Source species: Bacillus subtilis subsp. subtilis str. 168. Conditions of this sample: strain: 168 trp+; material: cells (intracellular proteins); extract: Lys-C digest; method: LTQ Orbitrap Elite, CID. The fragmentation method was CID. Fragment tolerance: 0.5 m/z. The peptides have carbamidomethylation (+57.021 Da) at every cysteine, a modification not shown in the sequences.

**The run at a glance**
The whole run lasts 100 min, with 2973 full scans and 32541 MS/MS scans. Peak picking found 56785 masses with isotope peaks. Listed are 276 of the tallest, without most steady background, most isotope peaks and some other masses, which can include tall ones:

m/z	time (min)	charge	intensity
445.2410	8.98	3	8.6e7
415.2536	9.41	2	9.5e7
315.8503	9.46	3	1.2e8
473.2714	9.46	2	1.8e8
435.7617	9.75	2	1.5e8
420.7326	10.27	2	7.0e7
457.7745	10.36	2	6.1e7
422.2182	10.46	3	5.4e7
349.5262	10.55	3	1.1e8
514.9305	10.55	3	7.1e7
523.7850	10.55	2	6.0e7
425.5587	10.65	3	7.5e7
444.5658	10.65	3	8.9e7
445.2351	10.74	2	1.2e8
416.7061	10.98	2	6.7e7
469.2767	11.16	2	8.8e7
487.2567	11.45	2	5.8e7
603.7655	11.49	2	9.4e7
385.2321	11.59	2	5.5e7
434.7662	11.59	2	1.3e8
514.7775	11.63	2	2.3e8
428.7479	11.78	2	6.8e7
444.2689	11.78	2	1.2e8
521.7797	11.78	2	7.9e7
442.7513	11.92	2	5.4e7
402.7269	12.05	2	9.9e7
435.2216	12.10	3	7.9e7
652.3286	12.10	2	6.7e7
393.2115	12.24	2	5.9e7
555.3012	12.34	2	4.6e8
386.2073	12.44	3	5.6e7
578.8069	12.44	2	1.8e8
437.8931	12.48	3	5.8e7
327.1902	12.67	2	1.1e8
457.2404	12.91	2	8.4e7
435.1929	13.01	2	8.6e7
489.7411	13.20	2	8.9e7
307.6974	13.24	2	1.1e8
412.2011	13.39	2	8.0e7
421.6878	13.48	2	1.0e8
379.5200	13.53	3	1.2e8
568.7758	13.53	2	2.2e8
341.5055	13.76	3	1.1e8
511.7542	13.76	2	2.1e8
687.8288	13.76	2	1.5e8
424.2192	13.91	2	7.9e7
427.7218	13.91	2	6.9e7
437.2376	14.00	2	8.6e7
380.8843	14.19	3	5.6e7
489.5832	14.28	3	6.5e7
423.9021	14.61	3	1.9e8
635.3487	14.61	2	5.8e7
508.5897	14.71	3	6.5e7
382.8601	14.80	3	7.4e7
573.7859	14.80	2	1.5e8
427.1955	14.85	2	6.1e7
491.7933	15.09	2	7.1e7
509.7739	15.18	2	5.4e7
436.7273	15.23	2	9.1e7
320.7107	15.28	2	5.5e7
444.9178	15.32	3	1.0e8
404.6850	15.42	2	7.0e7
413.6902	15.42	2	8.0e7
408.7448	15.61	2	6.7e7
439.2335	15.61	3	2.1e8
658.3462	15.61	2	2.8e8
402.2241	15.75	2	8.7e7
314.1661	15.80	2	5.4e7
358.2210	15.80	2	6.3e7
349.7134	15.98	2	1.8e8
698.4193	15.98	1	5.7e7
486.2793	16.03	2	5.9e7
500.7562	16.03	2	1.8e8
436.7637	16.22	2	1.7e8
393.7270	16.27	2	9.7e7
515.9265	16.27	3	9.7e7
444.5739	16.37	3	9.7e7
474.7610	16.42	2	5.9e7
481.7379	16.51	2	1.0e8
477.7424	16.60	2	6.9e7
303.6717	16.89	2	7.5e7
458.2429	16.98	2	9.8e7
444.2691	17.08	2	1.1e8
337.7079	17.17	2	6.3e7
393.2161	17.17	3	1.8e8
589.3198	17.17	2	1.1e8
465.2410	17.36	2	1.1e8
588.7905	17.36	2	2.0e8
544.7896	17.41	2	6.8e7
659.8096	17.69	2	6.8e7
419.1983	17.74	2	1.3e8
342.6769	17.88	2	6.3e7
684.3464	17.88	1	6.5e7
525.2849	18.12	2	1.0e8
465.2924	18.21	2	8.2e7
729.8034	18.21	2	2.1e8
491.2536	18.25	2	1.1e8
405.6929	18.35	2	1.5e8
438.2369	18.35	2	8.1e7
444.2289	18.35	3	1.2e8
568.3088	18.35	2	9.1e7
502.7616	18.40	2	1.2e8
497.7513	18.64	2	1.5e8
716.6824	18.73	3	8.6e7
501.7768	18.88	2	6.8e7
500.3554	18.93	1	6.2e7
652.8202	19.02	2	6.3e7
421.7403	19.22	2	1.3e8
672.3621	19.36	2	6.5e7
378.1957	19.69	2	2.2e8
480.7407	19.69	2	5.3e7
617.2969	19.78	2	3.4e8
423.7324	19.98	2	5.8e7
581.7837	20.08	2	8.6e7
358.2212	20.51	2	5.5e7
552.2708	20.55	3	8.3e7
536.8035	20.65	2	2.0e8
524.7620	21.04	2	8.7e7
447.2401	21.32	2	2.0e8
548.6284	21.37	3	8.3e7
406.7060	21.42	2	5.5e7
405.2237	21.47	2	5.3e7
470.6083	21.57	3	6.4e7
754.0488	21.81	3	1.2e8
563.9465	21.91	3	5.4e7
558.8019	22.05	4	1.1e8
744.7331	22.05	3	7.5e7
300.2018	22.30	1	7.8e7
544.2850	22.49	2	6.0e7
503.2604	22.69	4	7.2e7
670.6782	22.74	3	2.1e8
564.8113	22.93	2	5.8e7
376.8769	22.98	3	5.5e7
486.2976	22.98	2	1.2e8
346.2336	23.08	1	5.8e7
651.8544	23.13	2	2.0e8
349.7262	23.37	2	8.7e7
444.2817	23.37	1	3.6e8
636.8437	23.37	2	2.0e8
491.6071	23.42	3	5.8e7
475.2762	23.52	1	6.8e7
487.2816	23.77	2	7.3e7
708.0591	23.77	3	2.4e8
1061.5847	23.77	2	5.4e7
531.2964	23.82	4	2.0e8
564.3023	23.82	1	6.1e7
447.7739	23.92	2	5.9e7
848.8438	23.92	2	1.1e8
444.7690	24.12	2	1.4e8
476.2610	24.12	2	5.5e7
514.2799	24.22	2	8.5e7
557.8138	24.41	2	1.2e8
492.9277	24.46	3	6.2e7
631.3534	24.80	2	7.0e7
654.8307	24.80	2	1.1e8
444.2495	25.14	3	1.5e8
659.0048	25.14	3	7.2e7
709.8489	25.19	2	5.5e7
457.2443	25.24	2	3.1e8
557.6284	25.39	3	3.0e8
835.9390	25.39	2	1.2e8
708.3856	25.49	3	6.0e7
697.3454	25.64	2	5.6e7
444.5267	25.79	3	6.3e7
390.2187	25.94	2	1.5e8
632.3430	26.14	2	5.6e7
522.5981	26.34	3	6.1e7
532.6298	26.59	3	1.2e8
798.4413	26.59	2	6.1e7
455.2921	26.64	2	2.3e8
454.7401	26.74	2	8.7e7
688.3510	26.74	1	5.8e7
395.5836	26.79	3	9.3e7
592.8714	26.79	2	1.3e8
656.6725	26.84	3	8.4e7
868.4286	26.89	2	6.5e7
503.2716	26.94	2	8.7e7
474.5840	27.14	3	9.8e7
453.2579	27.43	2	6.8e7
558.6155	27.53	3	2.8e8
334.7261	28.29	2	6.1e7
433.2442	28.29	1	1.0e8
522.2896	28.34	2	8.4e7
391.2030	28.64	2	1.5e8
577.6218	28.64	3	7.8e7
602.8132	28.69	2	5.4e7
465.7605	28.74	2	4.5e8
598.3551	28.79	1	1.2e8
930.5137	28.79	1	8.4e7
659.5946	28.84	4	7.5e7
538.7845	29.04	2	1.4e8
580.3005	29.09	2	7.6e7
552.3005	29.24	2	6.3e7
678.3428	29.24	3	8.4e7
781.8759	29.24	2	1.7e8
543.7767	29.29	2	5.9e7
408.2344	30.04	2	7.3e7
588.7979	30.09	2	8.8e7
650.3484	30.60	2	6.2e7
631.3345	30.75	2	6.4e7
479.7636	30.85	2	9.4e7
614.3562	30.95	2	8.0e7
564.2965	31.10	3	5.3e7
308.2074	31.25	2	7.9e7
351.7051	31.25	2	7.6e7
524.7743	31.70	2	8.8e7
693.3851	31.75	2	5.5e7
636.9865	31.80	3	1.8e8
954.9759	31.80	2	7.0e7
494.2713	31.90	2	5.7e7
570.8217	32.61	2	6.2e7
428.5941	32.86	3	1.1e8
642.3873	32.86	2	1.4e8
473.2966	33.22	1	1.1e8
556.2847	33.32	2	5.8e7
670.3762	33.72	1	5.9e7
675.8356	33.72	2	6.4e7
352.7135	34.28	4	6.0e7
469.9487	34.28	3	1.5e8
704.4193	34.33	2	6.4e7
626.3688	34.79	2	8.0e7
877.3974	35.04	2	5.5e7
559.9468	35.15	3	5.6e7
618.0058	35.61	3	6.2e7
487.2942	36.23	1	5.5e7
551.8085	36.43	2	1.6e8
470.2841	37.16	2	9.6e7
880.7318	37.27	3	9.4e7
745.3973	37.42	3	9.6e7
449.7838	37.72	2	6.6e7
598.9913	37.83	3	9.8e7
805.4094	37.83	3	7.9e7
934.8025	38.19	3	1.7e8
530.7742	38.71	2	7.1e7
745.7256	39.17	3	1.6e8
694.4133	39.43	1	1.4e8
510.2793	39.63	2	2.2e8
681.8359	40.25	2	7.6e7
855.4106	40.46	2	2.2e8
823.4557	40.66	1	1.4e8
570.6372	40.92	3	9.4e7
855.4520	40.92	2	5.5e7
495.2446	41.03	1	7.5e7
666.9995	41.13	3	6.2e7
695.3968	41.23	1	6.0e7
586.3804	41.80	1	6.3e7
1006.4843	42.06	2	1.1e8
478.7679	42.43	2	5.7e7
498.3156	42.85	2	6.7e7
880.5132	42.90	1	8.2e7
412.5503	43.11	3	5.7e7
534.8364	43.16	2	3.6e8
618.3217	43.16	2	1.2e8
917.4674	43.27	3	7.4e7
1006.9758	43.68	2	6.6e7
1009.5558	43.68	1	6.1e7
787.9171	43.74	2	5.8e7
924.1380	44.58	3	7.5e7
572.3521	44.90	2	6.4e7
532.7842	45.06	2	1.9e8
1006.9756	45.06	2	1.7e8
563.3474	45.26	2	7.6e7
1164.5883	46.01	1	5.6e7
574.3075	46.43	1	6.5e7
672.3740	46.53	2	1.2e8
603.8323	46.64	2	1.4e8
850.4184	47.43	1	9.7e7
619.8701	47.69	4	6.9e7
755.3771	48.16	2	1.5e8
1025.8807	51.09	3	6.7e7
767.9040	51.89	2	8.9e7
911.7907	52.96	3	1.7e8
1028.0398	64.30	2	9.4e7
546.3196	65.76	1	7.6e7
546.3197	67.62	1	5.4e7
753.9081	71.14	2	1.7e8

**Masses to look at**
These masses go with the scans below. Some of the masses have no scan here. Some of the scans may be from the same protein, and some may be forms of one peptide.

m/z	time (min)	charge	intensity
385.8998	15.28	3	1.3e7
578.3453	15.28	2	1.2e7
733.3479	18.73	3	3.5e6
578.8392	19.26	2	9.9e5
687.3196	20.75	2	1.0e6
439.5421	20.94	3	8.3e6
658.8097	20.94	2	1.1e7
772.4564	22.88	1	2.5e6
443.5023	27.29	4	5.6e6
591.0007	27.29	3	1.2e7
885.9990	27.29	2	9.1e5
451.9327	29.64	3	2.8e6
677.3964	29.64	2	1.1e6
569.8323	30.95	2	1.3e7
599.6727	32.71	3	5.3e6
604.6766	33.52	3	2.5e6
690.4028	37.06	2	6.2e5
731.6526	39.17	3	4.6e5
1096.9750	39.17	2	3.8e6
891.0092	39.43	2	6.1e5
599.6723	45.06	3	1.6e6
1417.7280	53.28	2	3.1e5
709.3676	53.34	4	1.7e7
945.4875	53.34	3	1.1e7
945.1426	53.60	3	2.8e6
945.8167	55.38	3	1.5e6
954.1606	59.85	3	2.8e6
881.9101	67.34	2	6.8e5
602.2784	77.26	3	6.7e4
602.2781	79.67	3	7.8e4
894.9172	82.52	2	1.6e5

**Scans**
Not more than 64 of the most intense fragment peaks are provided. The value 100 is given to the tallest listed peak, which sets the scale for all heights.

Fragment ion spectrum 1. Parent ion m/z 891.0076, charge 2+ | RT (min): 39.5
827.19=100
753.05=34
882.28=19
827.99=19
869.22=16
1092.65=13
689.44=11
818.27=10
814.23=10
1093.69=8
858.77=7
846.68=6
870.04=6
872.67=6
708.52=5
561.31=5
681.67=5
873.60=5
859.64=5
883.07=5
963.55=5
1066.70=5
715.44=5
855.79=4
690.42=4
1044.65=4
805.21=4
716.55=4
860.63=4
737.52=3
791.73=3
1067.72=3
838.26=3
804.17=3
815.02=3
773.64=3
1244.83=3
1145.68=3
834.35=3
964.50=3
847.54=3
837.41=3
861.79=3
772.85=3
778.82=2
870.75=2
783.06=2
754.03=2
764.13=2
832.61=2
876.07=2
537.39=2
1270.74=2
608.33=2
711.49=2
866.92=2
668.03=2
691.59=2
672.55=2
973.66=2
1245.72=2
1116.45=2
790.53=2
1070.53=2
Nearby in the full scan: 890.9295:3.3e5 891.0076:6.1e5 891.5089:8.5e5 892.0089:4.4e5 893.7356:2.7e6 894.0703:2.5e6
Fragment ions: 537.39 is b5 | 689.44 is y6 | 690.42 is y6 isotope | 737.52 is b7 | 814.23 is y14++ | 818.27 is y7 | 882.28 is p-H2O++ | 963.55 is b9 | 964.50 is b9 isotope | 1044.65 is y9 | 1092.65 is b10 | 1093.69 is b10 isotope | 1145.68 is y10
Peptide: (+26)-AGLIRVTPEELRAMAK
Conf.: medium
Source protein: Protein YukE (yukE, C0SP85), if the peptide is right

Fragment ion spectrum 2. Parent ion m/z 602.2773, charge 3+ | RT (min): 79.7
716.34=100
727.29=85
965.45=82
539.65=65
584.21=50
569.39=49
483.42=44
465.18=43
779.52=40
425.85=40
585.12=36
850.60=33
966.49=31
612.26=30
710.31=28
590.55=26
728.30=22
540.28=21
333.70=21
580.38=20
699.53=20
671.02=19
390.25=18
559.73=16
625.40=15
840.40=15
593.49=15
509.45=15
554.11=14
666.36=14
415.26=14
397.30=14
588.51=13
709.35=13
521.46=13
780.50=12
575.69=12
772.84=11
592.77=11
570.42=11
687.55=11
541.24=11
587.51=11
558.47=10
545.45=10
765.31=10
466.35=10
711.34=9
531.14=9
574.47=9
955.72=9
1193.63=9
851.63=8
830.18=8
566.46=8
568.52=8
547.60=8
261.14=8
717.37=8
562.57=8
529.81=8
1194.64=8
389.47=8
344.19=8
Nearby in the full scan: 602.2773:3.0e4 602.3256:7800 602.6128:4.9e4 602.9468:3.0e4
Fragment ions: 261.14 is y2 | 390.25 is y3-H2O or b7++ | 425.85 is b8++ | 465.18 is y4 | 466.35 is y4 isotope | 483.42 is b9++ | 539.65 is b10++ | 569.39 is b5 | 570.42 is b5 isotope | 588.51 is b11-H2O++ | 612.26 is y5 | 666.36 is b6 | 671.02 is b12++ | 699.53 is b13++ | 727.29 is y6 | 728.30 is y6 isotope | 772.84 is b14++ | 779.52 is b7 | 780.50 is b7 isotope | 830.18 is b15++ | 840.40 is y7 | 850.60 is b8 | 851.63 is b8 isotope | 965.45 is b9 | 966.49 is b9 isotope | 1193.63 is b11 | 1194.64 is b11 isotope
Peptide: (+26)-LWGDAPLADLDFGM(ox)NQ
Conf.: medium
Source protein: Ribosomal silencing factor RsfS (rsfS, P54457), if the peptide is right

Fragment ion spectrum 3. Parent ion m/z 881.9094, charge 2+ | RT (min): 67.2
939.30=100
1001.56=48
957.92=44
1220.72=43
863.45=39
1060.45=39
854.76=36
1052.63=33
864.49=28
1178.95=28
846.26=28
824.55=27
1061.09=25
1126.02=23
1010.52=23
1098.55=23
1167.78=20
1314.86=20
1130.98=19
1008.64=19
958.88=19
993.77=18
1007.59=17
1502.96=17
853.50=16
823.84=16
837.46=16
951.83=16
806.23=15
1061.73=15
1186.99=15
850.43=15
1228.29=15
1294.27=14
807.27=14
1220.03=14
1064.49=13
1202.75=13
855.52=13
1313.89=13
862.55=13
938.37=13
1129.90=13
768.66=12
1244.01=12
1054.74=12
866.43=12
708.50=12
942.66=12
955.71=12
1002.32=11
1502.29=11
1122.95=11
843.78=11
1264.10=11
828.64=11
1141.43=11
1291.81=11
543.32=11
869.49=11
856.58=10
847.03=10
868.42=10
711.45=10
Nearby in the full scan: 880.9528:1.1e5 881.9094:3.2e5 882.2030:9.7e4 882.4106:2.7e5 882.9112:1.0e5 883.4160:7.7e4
Fragment ions: 543.32 is b5 | 711.45 is y6 | 824.55 is y7 or b8 | 939.30 is y8 | 1010.52 is y9 | 1052.63 is b10 | 1167.78 is b11 | 1220.72 is y11 | 1291.81 is y12 | 1314.86 is b12 | 1502.96 is b14
Peptide: LWGDAPLADLDFGMNQ
Conf.: high
Source protein: Ribosomal silencing factor RsfS (rsfS, P54457)

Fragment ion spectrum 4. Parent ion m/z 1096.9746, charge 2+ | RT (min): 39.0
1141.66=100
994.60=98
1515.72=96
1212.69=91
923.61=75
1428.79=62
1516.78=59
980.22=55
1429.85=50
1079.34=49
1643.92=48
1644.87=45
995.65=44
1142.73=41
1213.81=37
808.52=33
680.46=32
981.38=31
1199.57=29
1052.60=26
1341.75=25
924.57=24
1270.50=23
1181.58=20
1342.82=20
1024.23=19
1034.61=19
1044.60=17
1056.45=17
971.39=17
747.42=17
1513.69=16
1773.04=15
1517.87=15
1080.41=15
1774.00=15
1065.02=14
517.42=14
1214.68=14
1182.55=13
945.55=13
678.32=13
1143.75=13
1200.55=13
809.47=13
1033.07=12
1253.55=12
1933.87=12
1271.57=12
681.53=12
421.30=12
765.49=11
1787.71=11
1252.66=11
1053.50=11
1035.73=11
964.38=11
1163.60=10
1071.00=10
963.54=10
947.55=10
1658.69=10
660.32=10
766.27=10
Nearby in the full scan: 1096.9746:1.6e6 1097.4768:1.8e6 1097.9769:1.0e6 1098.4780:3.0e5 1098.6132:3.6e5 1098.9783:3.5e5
Fragment ions: 421.30 is b3 | 517.42 is y4 | 660.32 is b6-H2O | 678.32 is b6 | 680.46 is y5 | 681.53 is y5 isotope | 747.42 is b7-H2O | 765.49 is b7 | 808.52 is y6 | 809.47 is y6 isotope | 923.61 is y7 | 924.57 is y7 isotope | 963.54 is b9-H2O | 980.22 is y17++ | 994.60 is y8 | 995.65 is y8 isotope | 1044.60 is y18-H2O++ | 1052.60 is b10 | 1053.50 is b10 isotope | 1141.66 is y9 | 1142.73 is y9 isotope | 1181.58 is b11-H2O | 1182.55 is b11-H2O isotope | 1199.57 is b11 | 1200.55 is b11 isotope | 1212.69 is y10 | 1213.81 is y10 isotope | 1252.66 is b12-H2O | 1270.50 is b12 | 1271.57 is b12 isotope | 1341.75 is y11 | 1342.82 is y11 isotope | 1428.79 is y12 | 1429.85 is y12 isotope | 1513.69 is b14 | 1515.72 is y13 | 1516.78 is y13 isotope | 1643.92 is y15 | 1644.87 is y15 isotope | 1658.69 is b15-H2O | 1773.04 is y16 | 1774.00 is y16 isotope | 1787.71 is b16-H2O | 1933.87 is b17
Peptide: SM(ox)WEGASSEAFADQYEQLK
Conf.: high
Source protein: Protein YukE (yukE, C0SP85)

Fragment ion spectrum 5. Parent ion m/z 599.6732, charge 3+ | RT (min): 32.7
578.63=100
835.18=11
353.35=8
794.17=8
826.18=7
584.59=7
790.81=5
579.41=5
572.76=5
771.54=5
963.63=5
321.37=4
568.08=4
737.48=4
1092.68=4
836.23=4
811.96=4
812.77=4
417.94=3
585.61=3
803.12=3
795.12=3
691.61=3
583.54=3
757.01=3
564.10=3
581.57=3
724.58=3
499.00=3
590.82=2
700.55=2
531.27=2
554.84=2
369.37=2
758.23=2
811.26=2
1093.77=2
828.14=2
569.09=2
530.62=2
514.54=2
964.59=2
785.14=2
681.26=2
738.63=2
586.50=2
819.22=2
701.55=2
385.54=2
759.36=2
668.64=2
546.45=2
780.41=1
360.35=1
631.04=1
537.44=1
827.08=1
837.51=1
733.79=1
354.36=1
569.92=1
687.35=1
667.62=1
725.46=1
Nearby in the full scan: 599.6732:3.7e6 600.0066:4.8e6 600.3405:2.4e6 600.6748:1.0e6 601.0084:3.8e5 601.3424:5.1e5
Fragment ions: 353.35 is y6++ or a4 | 581.57 is y10++ | 737.48 is b7 | 738.63 is b7 isotope | 826.18 is b15++ | 1092.68 is b10 | 1093.77 is b10 isotope
Peptide: (+26)-AGLIRVTPEELRAM(ox)AK
Conf.: low
Source protein: Protein YukE (yukE, C0SP85), if the peptide is right

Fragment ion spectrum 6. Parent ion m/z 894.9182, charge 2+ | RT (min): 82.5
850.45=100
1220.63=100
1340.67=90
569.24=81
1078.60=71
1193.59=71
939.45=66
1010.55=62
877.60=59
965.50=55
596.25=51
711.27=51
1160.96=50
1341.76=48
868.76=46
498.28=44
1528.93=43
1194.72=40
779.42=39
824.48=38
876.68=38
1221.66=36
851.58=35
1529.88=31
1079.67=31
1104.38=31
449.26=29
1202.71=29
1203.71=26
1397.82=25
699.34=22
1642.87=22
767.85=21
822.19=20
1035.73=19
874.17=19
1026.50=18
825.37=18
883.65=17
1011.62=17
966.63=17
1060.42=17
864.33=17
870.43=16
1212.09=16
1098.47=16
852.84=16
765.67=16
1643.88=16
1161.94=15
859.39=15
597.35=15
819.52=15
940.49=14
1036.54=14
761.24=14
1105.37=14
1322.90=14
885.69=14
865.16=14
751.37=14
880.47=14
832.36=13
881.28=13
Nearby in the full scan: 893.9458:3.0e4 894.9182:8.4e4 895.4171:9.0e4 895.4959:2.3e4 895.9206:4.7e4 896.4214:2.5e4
Compared with scan 3, the neutral mass is about 26.02 Da heavier. Shared peaks include that scan's y6, y8, y9 and y11. Shifted by that mass: scan 3's b5 to 569.24, b10 to 1078.60, b11 to 1193.59, b12 to 1340.67.
Fragment ions: 449.26 is y4 | 498.28 is b4 | 569.24 is b5 | 596.25 is y5 | 597.35 is y5 isotope | 711.27 is y6 | 751.37 is a7 | 779.42 is b7 | 824.48 is y7 | 825.37 is y7 isotope | 832.36 is b8-H2O | 850.45 is b8 | 851.58 is b8 isotope | 939.45 is y8 | 940.49 is y8 isotope | 965.50 is b9 | 966.63 is b9 isotope | 1010.55 is y9 | 1011.62 is y9 isotope | 1078.60 is b10 | 1079.67 is b10 isotope | 1193.59 is b11 | 1194.72 is b11 isotope | 1220.63 is y11 | 1221.66 is y11 isotope | 1340.67 is b12 | 1341.76 is b12 isotope | 1397.82 is b13 | 1642.87 is b15 | 1643.88 is b15 isotope
Peptide: (+26)-LWGDAPLADLDFGMNQ
Conf.: fairly high
Source protein: Ribosomal silencing factor RsfS (rsfS, P54457)

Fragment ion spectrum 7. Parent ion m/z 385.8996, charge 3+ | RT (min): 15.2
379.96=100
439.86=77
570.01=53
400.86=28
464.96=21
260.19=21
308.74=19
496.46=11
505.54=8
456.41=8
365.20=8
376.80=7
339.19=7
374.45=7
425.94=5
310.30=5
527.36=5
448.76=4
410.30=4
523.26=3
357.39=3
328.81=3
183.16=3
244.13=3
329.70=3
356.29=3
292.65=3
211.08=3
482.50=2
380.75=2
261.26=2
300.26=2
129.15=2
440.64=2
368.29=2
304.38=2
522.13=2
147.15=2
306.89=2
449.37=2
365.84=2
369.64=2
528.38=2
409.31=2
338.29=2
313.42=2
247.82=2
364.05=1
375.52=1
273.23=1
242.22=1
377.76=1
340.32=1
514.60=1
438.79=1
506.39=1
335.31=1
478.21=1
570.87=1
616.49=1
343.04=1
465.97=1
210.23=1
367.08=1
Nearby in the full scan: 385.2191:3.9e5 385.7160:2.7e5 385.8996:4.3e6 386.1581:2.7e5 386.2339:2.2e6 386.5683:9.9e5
Fragment ions: 129.15 is y1-H2O | 211.08 is b2-NH3 | 260.19 is y2 | 308.74 is y5++ | 339.19 is b3-NH3 | 365.20 is y6++ | 379.96 is p-H2O+++ | 400.86 is y7++ | 410.30 is b4-NH3 | 439.86 is b8-H2O++ | 448.76 is b8++ | 464.96 is y8++ | 496.46 is b9-H2O++ | 505.54 is b9++ or y9-H2O++ | 527.36 is y4-H2O | 528.38 is y4-H2O isotope
Peptide: QVQAIAREIK
Conf.: high
Source protein: Ribosomal silencing factor RsfS (rsfS, P54457)

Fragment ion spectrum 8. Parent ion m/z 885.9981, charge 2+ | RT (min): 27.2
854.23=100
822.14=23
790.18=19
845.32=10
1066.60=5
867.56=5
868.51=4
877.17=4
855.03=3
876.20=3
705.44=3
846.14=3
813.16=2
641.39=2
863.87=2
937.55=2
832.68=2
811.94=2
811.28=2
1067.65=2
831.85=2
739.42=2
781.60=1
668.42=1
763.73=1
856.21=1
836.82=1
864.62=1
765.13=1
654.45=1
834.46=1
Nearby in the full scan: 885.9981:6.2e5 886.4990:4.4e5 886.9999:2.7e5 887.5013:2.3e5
Fragment ions: 705.44 is y6 | 822.14 is y14++ | 877.17 is p-H2O++ | 937.55 is b9 | 1066.60 is b10 | 1067.65 is b10 isotope
Peptide: AGLIRVTPEELRAM(ox)AK
Conf.: fairly high
Source protein: Protein YukE (yukE, C0SP85)

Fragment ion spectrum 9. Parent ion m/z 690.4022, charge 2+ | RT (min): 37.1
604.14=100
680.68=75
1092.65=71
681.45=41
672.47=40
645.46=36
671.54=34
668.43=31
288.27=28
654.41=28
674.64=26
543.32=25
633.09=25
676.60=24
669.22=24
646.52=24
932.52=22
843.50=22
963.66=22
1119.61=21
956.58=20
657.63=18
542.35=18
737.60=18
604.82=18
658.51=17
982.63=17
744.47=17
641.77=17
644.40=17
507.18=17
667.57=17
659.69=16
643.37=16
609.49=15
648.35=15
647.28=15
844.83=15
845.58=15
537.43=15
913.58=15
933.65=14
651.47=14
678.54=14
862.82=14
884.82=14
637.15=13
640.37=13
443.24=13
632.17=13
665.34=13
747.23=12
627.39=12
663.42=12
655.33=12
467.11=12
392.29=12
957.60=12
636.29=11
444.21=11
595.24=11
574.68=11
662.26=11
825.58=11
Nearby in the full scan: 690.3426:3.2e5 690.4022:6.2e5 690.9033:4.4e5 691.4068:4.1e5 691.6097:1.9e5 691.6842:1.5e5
Fragment ions: 288.27 is y2 | 537.43 is b5 | 643.37 is y5 | 737.60 is b7 | 744.47 is y6 | 843.50 is y7 | 963.66 is b9 | 982.63 is y8-NH3 | 1092.65 is b10
Peptide: (+26)-AGLIRVTPEELR
Conf.: medium
Source protein: Protein YukE (yukE, C0SP85), if the peptide is right

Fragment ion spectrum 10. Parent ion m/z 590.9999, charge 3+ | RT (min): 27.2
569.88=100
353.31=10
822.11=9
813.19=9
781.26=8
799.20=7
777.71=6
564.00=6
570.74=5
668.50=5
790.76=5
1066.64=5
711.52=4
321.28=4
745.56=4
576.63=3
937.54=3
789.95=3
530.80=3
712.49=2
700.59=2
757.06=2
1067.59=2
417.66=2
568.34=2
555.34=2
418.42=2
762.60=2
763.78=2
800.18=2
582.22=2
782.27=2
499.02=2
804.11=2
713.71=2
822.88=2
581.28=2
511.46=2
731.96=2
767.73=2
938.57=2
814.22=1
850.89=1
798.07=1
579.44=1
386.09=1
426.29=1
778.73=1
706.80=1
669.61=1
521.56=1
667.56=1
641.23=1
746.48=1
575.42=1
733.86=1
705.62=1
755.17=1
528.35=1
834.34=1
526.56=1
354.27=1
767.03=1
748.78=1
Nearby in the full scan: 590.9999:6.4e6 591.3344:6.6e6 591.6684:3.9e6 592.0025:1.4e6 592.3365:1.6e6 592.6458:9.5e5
The same neutral mass as scan 8, in a different charge state and at about the same time. Shared peaks include that scan's b9, b10 and y14++.
Fragment ions: 353.31 is y6++ | 530.80 is y9++ | 668.50 is b12++ | 711.52 is b7 | 712.49 is b7 isotope | 777.71 is b14++ | 813.19 is b15++ or y14-H2O++ | 822.11 is y14++ | 937.54 is b9 | 938.57 is b9 isotope | 1066.64 is b10 | 1067.59 is b10 isotope
Peptide: AGLIRVTPEELRAM(ox)AK
Conf.: high
Source protein: Protein YukE (yukE, C0SP85)

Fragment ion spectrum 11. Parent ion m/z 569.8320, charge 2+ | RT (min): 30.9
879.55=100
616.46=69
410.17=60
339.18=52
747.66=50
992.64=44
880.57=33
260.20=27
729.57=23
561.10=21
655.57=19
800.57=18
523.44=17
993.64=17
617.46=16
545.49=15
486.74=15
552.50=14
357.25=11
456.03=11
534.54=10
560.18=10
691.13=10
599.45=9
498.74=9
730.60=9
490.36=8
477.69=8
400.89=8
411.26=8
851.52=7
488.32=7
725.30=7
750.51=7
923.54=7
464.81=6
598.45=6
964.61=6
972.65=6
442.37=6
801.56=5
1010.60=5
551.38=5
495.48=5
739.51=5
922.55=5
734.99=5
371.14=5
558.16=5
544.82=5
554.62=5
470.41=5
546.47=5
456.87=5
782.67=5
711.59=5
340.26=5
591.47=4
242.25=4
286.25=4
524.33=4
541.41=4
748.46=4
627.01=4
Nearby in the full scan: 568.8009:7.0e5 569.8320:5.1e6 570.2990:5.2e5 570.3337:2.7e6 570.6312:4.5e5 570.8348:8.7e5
Compared with scan 7, the neutral mass is about 17.03 Da lighter. The peaks in common include scan 7's y2, y7++ and y8++.
Fragment ions: 242.25 is y2-H2O | 260.20 is y2 | 339.18 is b3 | 400.89 is y7++ | 410.17 is b4 | 411.26 is b4 isotope | 456.03 is y8-H2O++ | 464.81 is y8++ | 523.44 is b5 | 524.33 is b5 isotope | 545.49 is y4 | 546.47 is y4 isotope | 561.10 is p-H2O++ | 598.45 is y5-H2O | 599.45 is y5-NH3 | 616.46 is y5 | 617.46 is y5 isotope | 711.59 is y6-H2O | 729.57 is y6 | 730.60 is y6 isotope | 750.51 is b7 | 800.57 is y7 | 801.56 is y7 isotope | 851.52 is a8 | 879.55 is b8 | 880.57 is b8 isotope | 964.61 is a9 | 992.64 is b9 | 993.64 is b9 isotope | 1010.60 is y9-NH3
Peptide: (pyro)-QVQAIAREIK
Conf.: high
Source protein: Ribosomal silencing factor RsfS (rsfS, P54457)

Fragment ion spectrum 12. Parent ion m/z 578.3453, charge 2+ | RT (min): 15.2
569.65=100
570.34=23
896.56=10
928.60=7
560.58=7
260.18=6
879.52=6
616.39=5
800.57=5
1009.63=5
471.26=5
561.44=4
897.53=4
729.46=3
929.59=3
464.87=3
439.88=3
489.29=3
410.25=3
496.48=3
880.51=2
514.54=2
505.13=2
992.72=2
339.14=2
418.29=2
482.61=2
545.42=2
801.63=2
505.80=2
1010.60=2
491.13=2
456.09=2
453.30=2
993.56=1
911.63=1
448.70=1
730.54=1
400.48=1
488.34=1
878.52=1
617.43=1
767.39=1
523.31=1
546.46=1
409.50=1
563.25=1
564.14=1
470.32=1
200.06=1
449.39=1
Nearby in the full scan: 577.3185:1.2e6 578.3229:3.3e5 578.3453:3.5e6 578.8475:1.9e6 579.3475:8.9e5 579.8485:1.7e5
Relative to scan 11, this peptide measures about 17.03 Da heavier. Recurring here: scan 11's y2, y5, y6, y7 and y8++. Moved by the same mass: that scan's b8 to 896.56.
Fragment ions: 260.18 is y2 | 410.25 is b4-NH3 | 464.87 is y8++ | 514.54 is y9++ | 569.65 is p-H2O++ | 616.39 is y5 | 617.43 is y5 isotope | 729.46 is y6 | 730.54 is y6 isotope | 800.57 is y7 | 801.63 is y7 isotope | 879.52 is b8-NH3 | 880.51 is b8-NH3 isotope | 896.56 is b8 | 897.53 is b8 isotope | 928.60 is y8 | 929.59 is y8 isotope | 992.72 is b9-NH3 | 993.56 is b9-NH3 isotope
Peptide: QVQAIAREIK
Conf.: high
Source protein: Ribosomal silencing factor RsfS (rsfS, P54457)

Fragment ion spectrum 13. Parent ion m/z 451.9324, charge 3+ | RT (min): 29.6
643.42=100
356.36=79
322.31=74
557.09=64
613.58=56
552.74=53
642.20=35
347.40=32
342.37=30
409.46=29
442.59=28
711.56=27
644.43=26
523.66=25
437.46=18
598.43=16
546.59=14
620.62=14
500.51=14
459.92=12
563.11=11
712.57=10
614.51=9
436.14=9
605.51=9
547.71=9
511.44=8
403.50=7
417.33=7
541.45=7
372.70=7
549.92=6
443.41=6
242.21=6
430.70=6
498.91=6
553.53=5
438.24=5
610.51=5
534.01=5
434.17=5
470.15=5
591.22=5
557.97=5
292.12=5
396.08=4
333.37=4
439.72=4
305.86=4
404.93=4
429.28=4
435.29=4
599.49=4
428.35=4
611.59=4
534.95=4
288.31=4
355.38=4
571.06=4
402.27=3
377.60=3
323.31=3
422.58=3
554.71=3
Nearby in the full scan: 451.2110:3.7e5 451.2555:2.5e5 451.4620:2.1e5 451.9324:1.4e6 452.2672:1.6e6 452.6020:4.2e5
Against scan 10, the neutral mass is about 417.20 Da lighter. Recurring here: scan 10's b7. Shifted by that mass, divided by the ion's charge: that scan's y9++ to 322.31 (y5++ here), y14++ to 613.58 (y10++ here).
Fragment ions: 242.21 is b3 | 288.31 is y2 | 322.31 is y5++ | 347.40 is b7-H2O++ | 355.38 is b4 | 356.36 is b7++ | 409.46 is y10+++ | 417.33 is y3 | 500.51 is y8++ | 511.44 is b5 | 546.59 is y4 | 557.09 is y9++ | 610.51 is b6 | 613.58 is y10++ | 642.20 is y11++ | 643.42 is y5 | 644.43 is y5 isotope | 711.56 is b7 | 712.57 is b7 isotope
Peptide: AGLIRVTPEELR
Conf.: high
Source protein: Protein YukE (yukE, C0SP85)

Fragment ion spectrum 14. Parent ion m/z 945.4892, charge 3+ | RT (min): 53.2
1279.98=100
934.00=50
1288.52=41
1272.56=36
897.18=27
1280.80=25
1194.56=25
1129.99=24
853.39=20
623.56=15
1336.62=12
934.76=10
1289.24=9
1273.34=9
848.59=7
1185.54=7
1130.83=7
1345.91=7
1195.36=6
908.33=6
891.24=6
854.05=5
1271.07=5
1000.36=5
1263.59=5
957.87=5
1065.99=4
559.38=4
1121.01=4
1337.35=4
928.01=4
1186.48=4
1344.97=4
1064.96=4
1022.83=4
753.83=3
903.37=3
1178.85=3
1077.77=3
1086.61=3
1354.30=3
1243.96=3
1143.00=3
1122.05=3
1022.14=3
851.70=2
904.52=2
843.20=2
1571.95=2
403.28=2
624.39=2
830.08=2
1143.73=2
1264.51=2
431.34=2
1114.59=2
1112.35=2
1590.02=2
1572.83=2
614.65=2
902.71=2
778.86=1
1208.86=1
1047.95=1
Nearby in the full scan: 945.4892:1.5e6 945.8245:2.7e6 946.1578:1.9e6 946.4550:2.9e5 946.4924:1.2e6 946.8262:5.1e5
Fragment ions: 559.38 is b5-H2O | 623.56 is y10++ | 848.59 is y22+++ | 851.70 is y14++ | 853.39 is b22-H2O+++ or b22-NH3+++ | 897.18 is b23+++ or y23-H2O+++ | 903.37 is b8-H2O | 904.52 is b8-H2O isotope | 908.33 is y15++ | 957.87 is y16++ | 1022.14 is y17++ | 1064.96 is b18++ | 1129.99 is y19++ | 1194.56 is y20++ | 1243.96 is y21++ | 1272.56 is y22++ | 1288.52 is b22++ | 1336.62 is b23-NH3++
Peptide: QYGVESQEVLNQVDRLNRMISDLK
Conf.: high
Source protein: Protein YukE (yukE, C0SP85)

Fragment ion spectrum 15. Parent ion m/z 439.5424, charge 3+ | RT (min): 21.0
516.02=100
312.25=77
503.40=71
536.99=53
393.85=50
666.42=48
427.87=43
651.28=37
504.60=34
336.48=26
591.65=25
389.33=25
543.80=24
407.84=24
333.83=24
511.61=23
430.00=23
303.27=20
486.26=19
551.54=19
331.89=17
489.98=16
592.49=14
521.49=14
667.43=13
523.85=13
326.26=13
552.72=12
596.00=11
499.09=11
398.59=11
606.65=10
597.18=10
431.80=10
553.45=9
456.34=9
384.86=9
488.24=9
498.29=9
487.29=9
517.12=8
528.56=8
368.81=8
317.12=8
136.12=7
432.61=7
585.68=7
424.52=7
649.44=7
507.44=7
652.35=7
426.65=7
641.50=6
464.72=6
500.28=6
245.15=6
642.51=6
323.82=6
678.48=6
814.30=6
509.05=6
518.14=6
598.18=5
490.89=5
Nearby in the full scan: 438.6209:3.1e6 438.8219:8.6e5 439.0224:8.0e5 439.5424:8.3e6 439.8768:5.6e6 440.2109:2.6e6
Fragment ions: 136.12 is imm(Y) | 245.15 is b2 | 326.26 is b5++ | 333.83 is y5++ | 389.33 is y3 | 407.84 is b6++ | 464.72 is b7++ | 486.26 is y4-NH3 | 487.29 is y4-NH3 isotope | 488.24 is b4 | 503.40 is y4 | 521.49 is b8++ | 536.99 is y8++ | 651.28 is b5 | 652.35 is b5 isotope | 666.42 is y5 | 667.43 is y5 isotope | 814.30 is b6
Peptide: DERSYYNLEK
Conf.: high
Source protein: Ribosomal silencing factor RsfS (rsfS, P54457)

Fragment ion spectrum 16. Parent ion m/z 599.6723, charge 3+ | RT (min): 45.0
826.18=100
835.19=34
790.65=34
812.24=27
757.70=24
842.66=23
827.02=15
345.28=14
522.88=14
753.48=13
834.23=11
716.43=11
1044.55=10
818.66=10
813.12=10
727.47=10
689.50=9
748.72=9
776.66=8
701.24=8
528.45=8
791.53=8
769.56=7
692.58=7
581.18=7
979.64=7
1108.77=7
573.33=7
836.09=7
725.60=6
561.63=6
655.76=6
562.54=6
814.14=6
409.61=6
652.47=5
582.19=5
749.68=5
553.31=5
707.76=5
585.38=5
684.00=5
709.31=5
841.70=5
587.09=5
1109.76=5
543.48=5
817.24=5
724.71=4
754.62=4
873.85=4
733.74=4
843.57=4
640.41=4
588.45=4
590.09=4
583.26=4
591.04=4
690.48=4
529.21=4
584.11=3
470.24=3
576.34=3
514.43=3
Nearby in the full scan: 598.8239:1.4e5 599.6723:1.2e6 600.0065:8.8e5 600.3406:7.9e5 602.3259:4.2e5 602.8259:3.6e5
Fragment ions: 345.28 is y6++ | 522.88 is y9++ | 553.31 is b5 | 573.33 is y10++ | 576.34 is y5 | 652.47 is b6 | 689.50 is y6 | 690.48 is y6 isotope | 748.72 is y13-H2O++ | 753.48 is b7 | 754.62 is b7 isotope | 757.70 is y13++ | 790.65 is b14++ | 818.66 is y7 | 826.18 is b15++ | 842.66 is y15++ | 979.64 is b9 | 1044.55 is y9 | 1108.77 is b10 | 1109.76 is b10 isotope
Peptide: (ac)-AGLIRVTPEELRAMAK
Conf.: high
Source protein: Protein YukE (yukE, C0SP85)

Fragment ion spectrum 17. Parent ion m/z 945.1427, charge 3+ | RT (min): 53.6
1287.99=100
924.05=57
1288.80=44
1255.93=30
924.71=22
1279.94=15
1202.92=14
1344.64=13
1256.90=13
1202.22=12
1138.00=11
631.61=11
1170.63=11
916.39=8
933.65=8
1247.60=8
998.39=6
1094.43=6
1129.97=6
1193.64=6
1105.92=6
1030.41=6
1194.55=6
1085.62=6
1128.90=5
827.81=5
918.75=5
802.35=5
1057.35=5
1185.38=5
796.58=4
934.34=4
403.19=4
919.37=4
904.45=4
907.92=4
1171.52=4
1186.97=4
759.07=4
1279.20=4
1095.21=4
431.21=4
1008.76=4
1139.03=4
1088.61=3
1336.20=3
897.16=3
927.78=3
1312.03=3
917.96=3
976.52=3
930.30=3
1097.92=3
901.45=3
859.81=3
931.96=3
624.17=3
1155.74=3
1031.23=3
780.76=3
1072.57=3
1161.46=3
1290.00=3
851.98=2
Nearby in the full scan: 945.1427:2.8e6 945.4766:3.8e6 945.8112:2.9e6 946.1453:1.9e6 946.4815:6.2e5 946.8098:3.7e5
Fragment ions: 431.21 is b4 | 631.61 is y10++ | 904.45 is b8 | 916.39 is y15++ | 1138.00 is y19++ | 1202.22 is y20++ | 1279.94 is y22++ | 1287.99 is b22++ | 1344.64 is b23++
Peptide: (pyro)-QYGVESQEVLNQVDRLNRM(ox)ISDLK
Conf.: high
Source protein: Protein YukE (yukE, C0SP85)

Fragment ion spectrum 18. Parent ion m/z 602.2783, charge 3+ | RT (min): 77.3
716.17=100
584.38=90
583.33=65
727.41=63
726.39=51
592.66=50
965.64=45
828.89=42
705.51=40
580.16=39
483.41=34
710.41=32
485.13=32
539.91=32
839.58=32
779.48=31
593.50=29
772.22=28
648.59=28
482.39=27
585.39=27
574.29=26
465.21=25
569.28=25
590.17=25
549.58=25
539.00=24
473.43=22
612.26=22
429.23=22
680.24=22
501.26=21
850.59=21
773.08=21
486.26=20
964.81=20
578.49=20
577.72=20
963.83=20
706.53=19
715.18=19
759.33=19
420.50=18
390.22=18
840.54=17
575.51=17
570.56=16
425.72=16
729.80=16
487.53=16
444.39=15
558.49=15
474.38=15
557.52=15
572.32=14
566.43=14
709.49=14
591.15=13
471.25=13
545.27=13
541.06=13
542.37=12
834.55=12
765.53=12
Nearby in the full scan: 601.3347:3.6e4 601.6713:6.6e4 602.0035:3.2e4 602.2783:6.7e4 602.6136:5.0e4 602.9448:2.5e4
Fragment ions: 390.22 is y3-H2O or b7++ | 425.72 is b8++ | 465.21 is y4 | 483.41 is b9++ | 539.91 is b10++ | 569.28 is b5 | 612.26 is y5 | 727.41 is y6 | 779.48 is b7 | 850.59 is b8 | 965.64 is b9
Peptide: (+26)-LWGDAPLADLDFGM(ox)NQ
Conf.: very low
Source protein: Ribosomal silencing factor RsfS (rsfS, P54457), if the peptide is right

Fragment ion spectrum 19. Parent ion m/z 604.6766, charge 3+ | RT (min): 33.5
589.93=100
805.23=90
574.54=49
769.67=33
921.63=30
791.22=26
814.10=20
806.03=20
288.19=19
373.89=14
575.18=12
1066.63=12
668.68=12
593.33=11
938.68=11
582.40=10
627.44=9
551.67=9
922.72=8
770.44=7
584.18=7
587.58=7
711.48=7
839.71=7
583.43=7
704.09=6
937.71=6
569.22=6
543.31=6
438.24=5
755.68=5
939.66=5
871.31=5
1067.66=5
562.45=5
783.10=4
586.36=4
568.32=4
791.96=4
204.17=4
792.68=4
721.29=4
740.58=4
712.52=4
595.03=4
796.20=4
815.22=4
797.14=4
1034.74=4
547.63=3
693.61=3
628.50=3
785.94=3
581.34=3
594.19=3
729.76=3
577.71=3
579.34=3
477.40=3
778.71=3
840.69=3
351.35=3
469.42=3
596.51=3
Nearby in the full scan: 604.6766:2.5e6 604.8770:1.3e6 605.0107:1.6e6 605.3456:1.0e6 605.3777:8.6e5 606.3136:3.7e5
Fragment ions: none made
Peptide: no confident match

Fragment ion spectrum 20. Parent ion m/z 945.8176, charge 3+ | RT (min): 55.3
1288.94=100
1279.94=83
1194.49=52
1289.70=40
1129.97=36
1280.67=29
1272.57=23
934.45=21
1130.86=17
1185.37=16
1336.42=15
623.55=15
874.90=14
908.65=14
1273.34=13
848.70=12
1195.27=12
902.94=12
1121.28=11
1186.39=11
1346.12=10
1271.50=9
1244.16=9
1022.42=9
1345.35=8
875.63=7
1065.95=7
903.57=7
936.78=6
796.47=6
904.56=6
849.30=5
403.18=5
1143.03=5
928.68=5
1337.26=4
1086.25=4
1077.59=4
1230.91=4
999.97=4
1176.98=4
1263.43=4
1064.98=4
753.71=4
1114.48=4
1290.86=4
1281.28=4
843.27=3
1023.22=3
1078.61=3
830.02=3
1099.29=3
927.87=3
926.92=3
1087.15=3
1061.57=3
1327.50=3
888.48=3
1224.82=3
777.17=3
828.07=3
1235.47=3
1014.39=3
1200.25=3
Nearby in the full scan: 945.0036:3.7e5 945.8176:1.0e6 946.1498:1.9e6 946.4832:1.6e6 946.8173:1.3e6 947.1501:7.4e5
Fragment ions: 623.55 is y10++ | 908.65 is y15++ | 1022.42 is y17++ | 1121.28 is y19-H2O++ | 1129.97 is y19++ | 1194.49 is y20++ | 1244.16 is y21++ | 1272.57 is y22++ | 1279.94 is b22-H2O++ | 1288.94 is b22++ | 1336.42 is b23-H2O++ | 1345.35 is b23++ or y23-H2O++
Peptide: QYGVESQEVLNQ(deam)VDRLNRMISDLK
Conf.: very low
Could also be: QYGVESQEVLNQVDRLN(deam)RMISDLK, very low; QYGVESQEVLN(deam)QVDRLNRMISDLK, very low
Source protein: Protein YukE (yukE, C0SP85)

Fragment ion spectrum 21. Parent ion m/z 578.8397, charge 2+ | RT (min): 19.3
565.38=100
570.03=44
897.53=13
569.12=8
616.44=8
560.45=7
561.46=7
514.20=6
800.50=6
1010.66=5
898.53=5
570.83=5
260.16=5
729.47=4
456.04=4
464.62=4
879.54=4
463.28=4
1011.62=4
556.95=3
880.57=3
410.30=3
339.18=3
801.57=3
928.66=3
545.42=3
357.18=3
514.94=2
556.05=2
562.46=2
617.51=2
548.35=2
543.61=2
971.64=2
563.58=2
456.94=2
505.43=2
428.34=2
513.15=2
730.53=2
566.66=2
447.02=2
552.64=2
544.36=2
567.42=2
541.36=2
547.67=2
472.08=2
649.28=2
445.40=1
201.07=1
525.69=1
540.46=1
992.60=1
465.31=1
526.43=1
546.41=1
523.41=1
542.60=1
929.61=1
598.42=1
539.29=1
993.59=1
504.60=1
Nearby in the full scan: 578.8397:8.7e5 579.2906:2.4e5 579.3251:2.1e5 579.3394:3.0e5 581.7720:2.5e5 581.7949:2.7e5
Compared with scan 12, the neutral mass is about 0.99 Da heavier. Recurring here: scan 12's y2, y5, y6, y7 and y8.
Fragment ions: 260.16 is y2 | 339.18 is b3-H2O | 357.18 is b3 | 410.30 is b4-H2O | 545.42 is y4 | 546.41 is y4 isotope | 570.03 is p-H2O++ | 616.44 is y5 | 617.51 is y5 isotope | 729.47 is y6 | 730.53 is y6 isotope | 800.50 is y7 | 801.57 is y7 isotope | 879.54 is b8-H2O | 897.53 is b8 | 898.53 is b8 isotope | 928.66 is y8 | 929.61 is y8 isotope
Peptide: Q(deam)VQAIAREIK
Conf.: medium
Could also be: QVQ(deam)AIAREIK, very low
Source protein: Ribosomal silencing factor RsfS (rsfS, P54457)

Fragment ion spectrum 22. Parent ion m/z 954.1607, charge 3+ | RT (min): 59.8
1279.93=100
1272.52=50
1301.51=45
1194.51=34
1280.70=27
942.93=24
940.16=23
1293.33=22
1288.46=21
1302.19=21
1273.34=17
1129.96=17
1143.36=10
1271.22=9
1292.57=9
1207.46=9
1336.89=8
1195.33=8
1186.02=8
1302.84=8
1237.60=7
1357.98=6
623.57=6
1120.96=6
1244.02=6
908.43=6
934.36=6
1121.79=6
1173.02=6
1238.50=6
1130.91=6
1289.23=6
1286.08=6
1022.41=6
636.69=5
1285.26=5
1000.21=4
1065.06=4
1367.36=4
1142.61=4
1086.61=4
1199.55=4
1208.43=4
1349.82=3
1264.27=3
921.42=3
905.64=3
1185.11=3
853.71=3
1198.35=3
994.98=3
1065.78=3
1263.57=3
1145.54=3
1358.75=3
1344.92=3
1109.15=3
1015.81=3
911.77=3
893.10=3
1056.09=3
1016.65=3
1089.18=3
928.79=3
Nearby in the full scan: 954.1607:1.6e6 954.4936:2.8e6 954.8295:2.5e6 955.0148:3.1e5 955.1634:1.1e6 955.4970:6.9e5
Compared with scan 14, the neutral mass is about 26.01 Da heavier. Recurring here: scan 14's y19++, y20++ and y22++. Shifted by that mass, divided by the ion's charge: scan 14's b22++ to 1301.51.
Fragment ions: 942.93 is b16++ | 1129.96 is y19++ | 1143.36 is b19++ | 1194.51 is y20++ | 1272.52 is y22++ | 1292.57 is b22-H2O++ or b22-NH3++ | 1301.51 is b22++
Peptide: (+26)-QYGVESQEVLNQVDRLNRMISDLK
Conf.: medium
Source protein: Protein YukE (yukE, C0SP85), if the peptide is right

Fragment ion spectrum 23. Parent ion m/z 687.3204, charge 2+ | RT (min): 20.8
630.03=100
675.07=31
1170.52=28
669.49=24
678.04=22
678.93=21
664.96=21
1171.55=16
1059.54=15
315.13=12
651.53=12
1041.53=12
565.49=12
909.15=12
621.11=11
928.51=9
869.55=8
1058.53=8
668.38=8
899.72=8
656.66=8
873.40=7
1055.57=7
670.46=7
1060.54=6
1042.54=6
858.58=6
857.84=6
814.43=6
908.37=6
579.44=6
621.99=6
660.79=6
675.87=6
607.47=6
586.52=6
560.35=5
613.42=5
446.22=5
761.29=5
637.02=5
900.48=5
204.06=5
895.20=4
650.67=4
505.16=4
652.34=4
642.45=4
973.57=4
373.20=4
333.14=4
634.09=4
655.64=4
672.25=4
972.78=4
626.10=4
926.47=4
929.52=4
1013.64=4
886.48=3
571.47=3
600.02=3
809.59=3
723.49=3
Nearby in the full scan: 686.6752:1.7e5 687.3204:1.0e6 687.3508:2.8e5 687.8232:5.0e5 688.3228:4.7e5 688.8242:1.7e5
Fragment ions: none made
Peptide: unknown

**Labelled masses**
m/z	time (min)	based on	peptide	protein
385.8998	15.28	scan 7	QVQAIAREIK	rsfS
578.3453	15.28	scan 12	QVQAIAREIK	rsfS
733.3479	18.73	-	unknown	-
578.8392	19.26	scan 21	Q(deam)VQAIAREIK (site uncertain)	rsfS
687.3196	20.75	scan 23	unknown	-
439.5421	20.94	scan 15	DERSYYNLEK	rsfS
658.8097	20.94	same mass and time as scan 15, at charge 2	DERSYYNLEK	rsfS
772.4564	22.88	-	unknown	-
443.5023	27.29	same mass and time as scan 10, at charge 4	AGLIRVTPEELRAM(ox)AK	yukE
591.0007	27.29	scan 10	AGLIRVTPEELRAM(ox)AK	yukE
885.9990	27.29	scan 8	AGLIRVTPEELRAM(ox)AK	yukE
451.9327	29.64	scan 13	AGLIRVTPEELR	yukE
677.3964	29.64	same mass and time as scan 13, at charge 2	AGLIRVTPEELR	yukE
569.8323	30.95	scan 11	(pyro)-QVQAIAREIK	rsfS
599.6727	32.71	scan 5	(+26)-AGLIRVTPEELRAM(ox)AK (uncertain)	yukE, if the peptide is right
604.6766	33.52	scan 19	unknown	-
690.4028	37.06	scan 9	(+26)-AGLIRVTPEELR (uncertain)	yukE, if the peptide is right
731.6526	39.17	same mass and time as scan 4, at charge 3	SM(ox)WEGASSEAFADQYEQLK	yukE
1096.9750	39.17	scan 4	SM(ox)WEGASSEAFADQYEQLK	yukE
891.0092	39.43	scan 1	(+26)-AGLIRVTPEELRAMAK (uncertain)	yukE, if the peptide is right
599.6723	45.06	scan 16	(ac)-AGLIRVTPEELRAMAK	yukE
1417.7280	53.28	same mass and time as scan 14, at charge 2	QYGVESQEVLNQVDRLNRMISDLK	yukE
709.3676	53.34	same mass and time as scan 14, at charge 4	QYGVESQEVLNQVDRLNRMISDLK	yukE
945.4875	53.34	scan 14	QYGVESQEVLNQVDRLNRMISDLK	yukE
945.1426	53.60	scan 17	(pyro)-QYGVESQEVLNQVDRLNRM(ox)ISDLK	yukE
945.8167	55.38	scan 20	QYGVESQEVLNQ(deam)VDRLNRMISDLK (site uncertain)	yukE
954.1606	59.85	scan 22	(+26)-QYGVESQEVLNQVDRLNRMISDLK (uncertain)	yukE, if the peptide is right
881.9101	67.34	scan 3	LWGDAPLADLDFGMNQ	rsfS
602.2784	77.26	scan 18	(+26)-LWGDAPLADLDFGM(ox)NQ (only a guess)	rsfS, if the peptide is right
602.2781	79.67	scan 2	(+26)-LWGDAPLADLDFGM(ox)NQ (uncertain)	rsfS, if the peptide is right
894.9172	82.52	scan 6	(+26)-LWGDAPLADLDFGMNQ	rsfS

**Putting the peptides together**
- Scans 3, 6, 7, 11, 12, 15 and 21: 3 peptides of Ribosomal silencing factor RsfS (rsfS, P54457). These scans cover residues 47-56 and 93-118 of its 118 residues. Scans 2 and 18 may belong here too.
- Scans 4, 8, 10, 13, 14, 16, 17 and 20: 4 peptides of Protein YukE (yukE, C0SP85). These scans cover residues 2-60 of its 97 residues. Scans 1, 5, 9 and 22 may belong here too.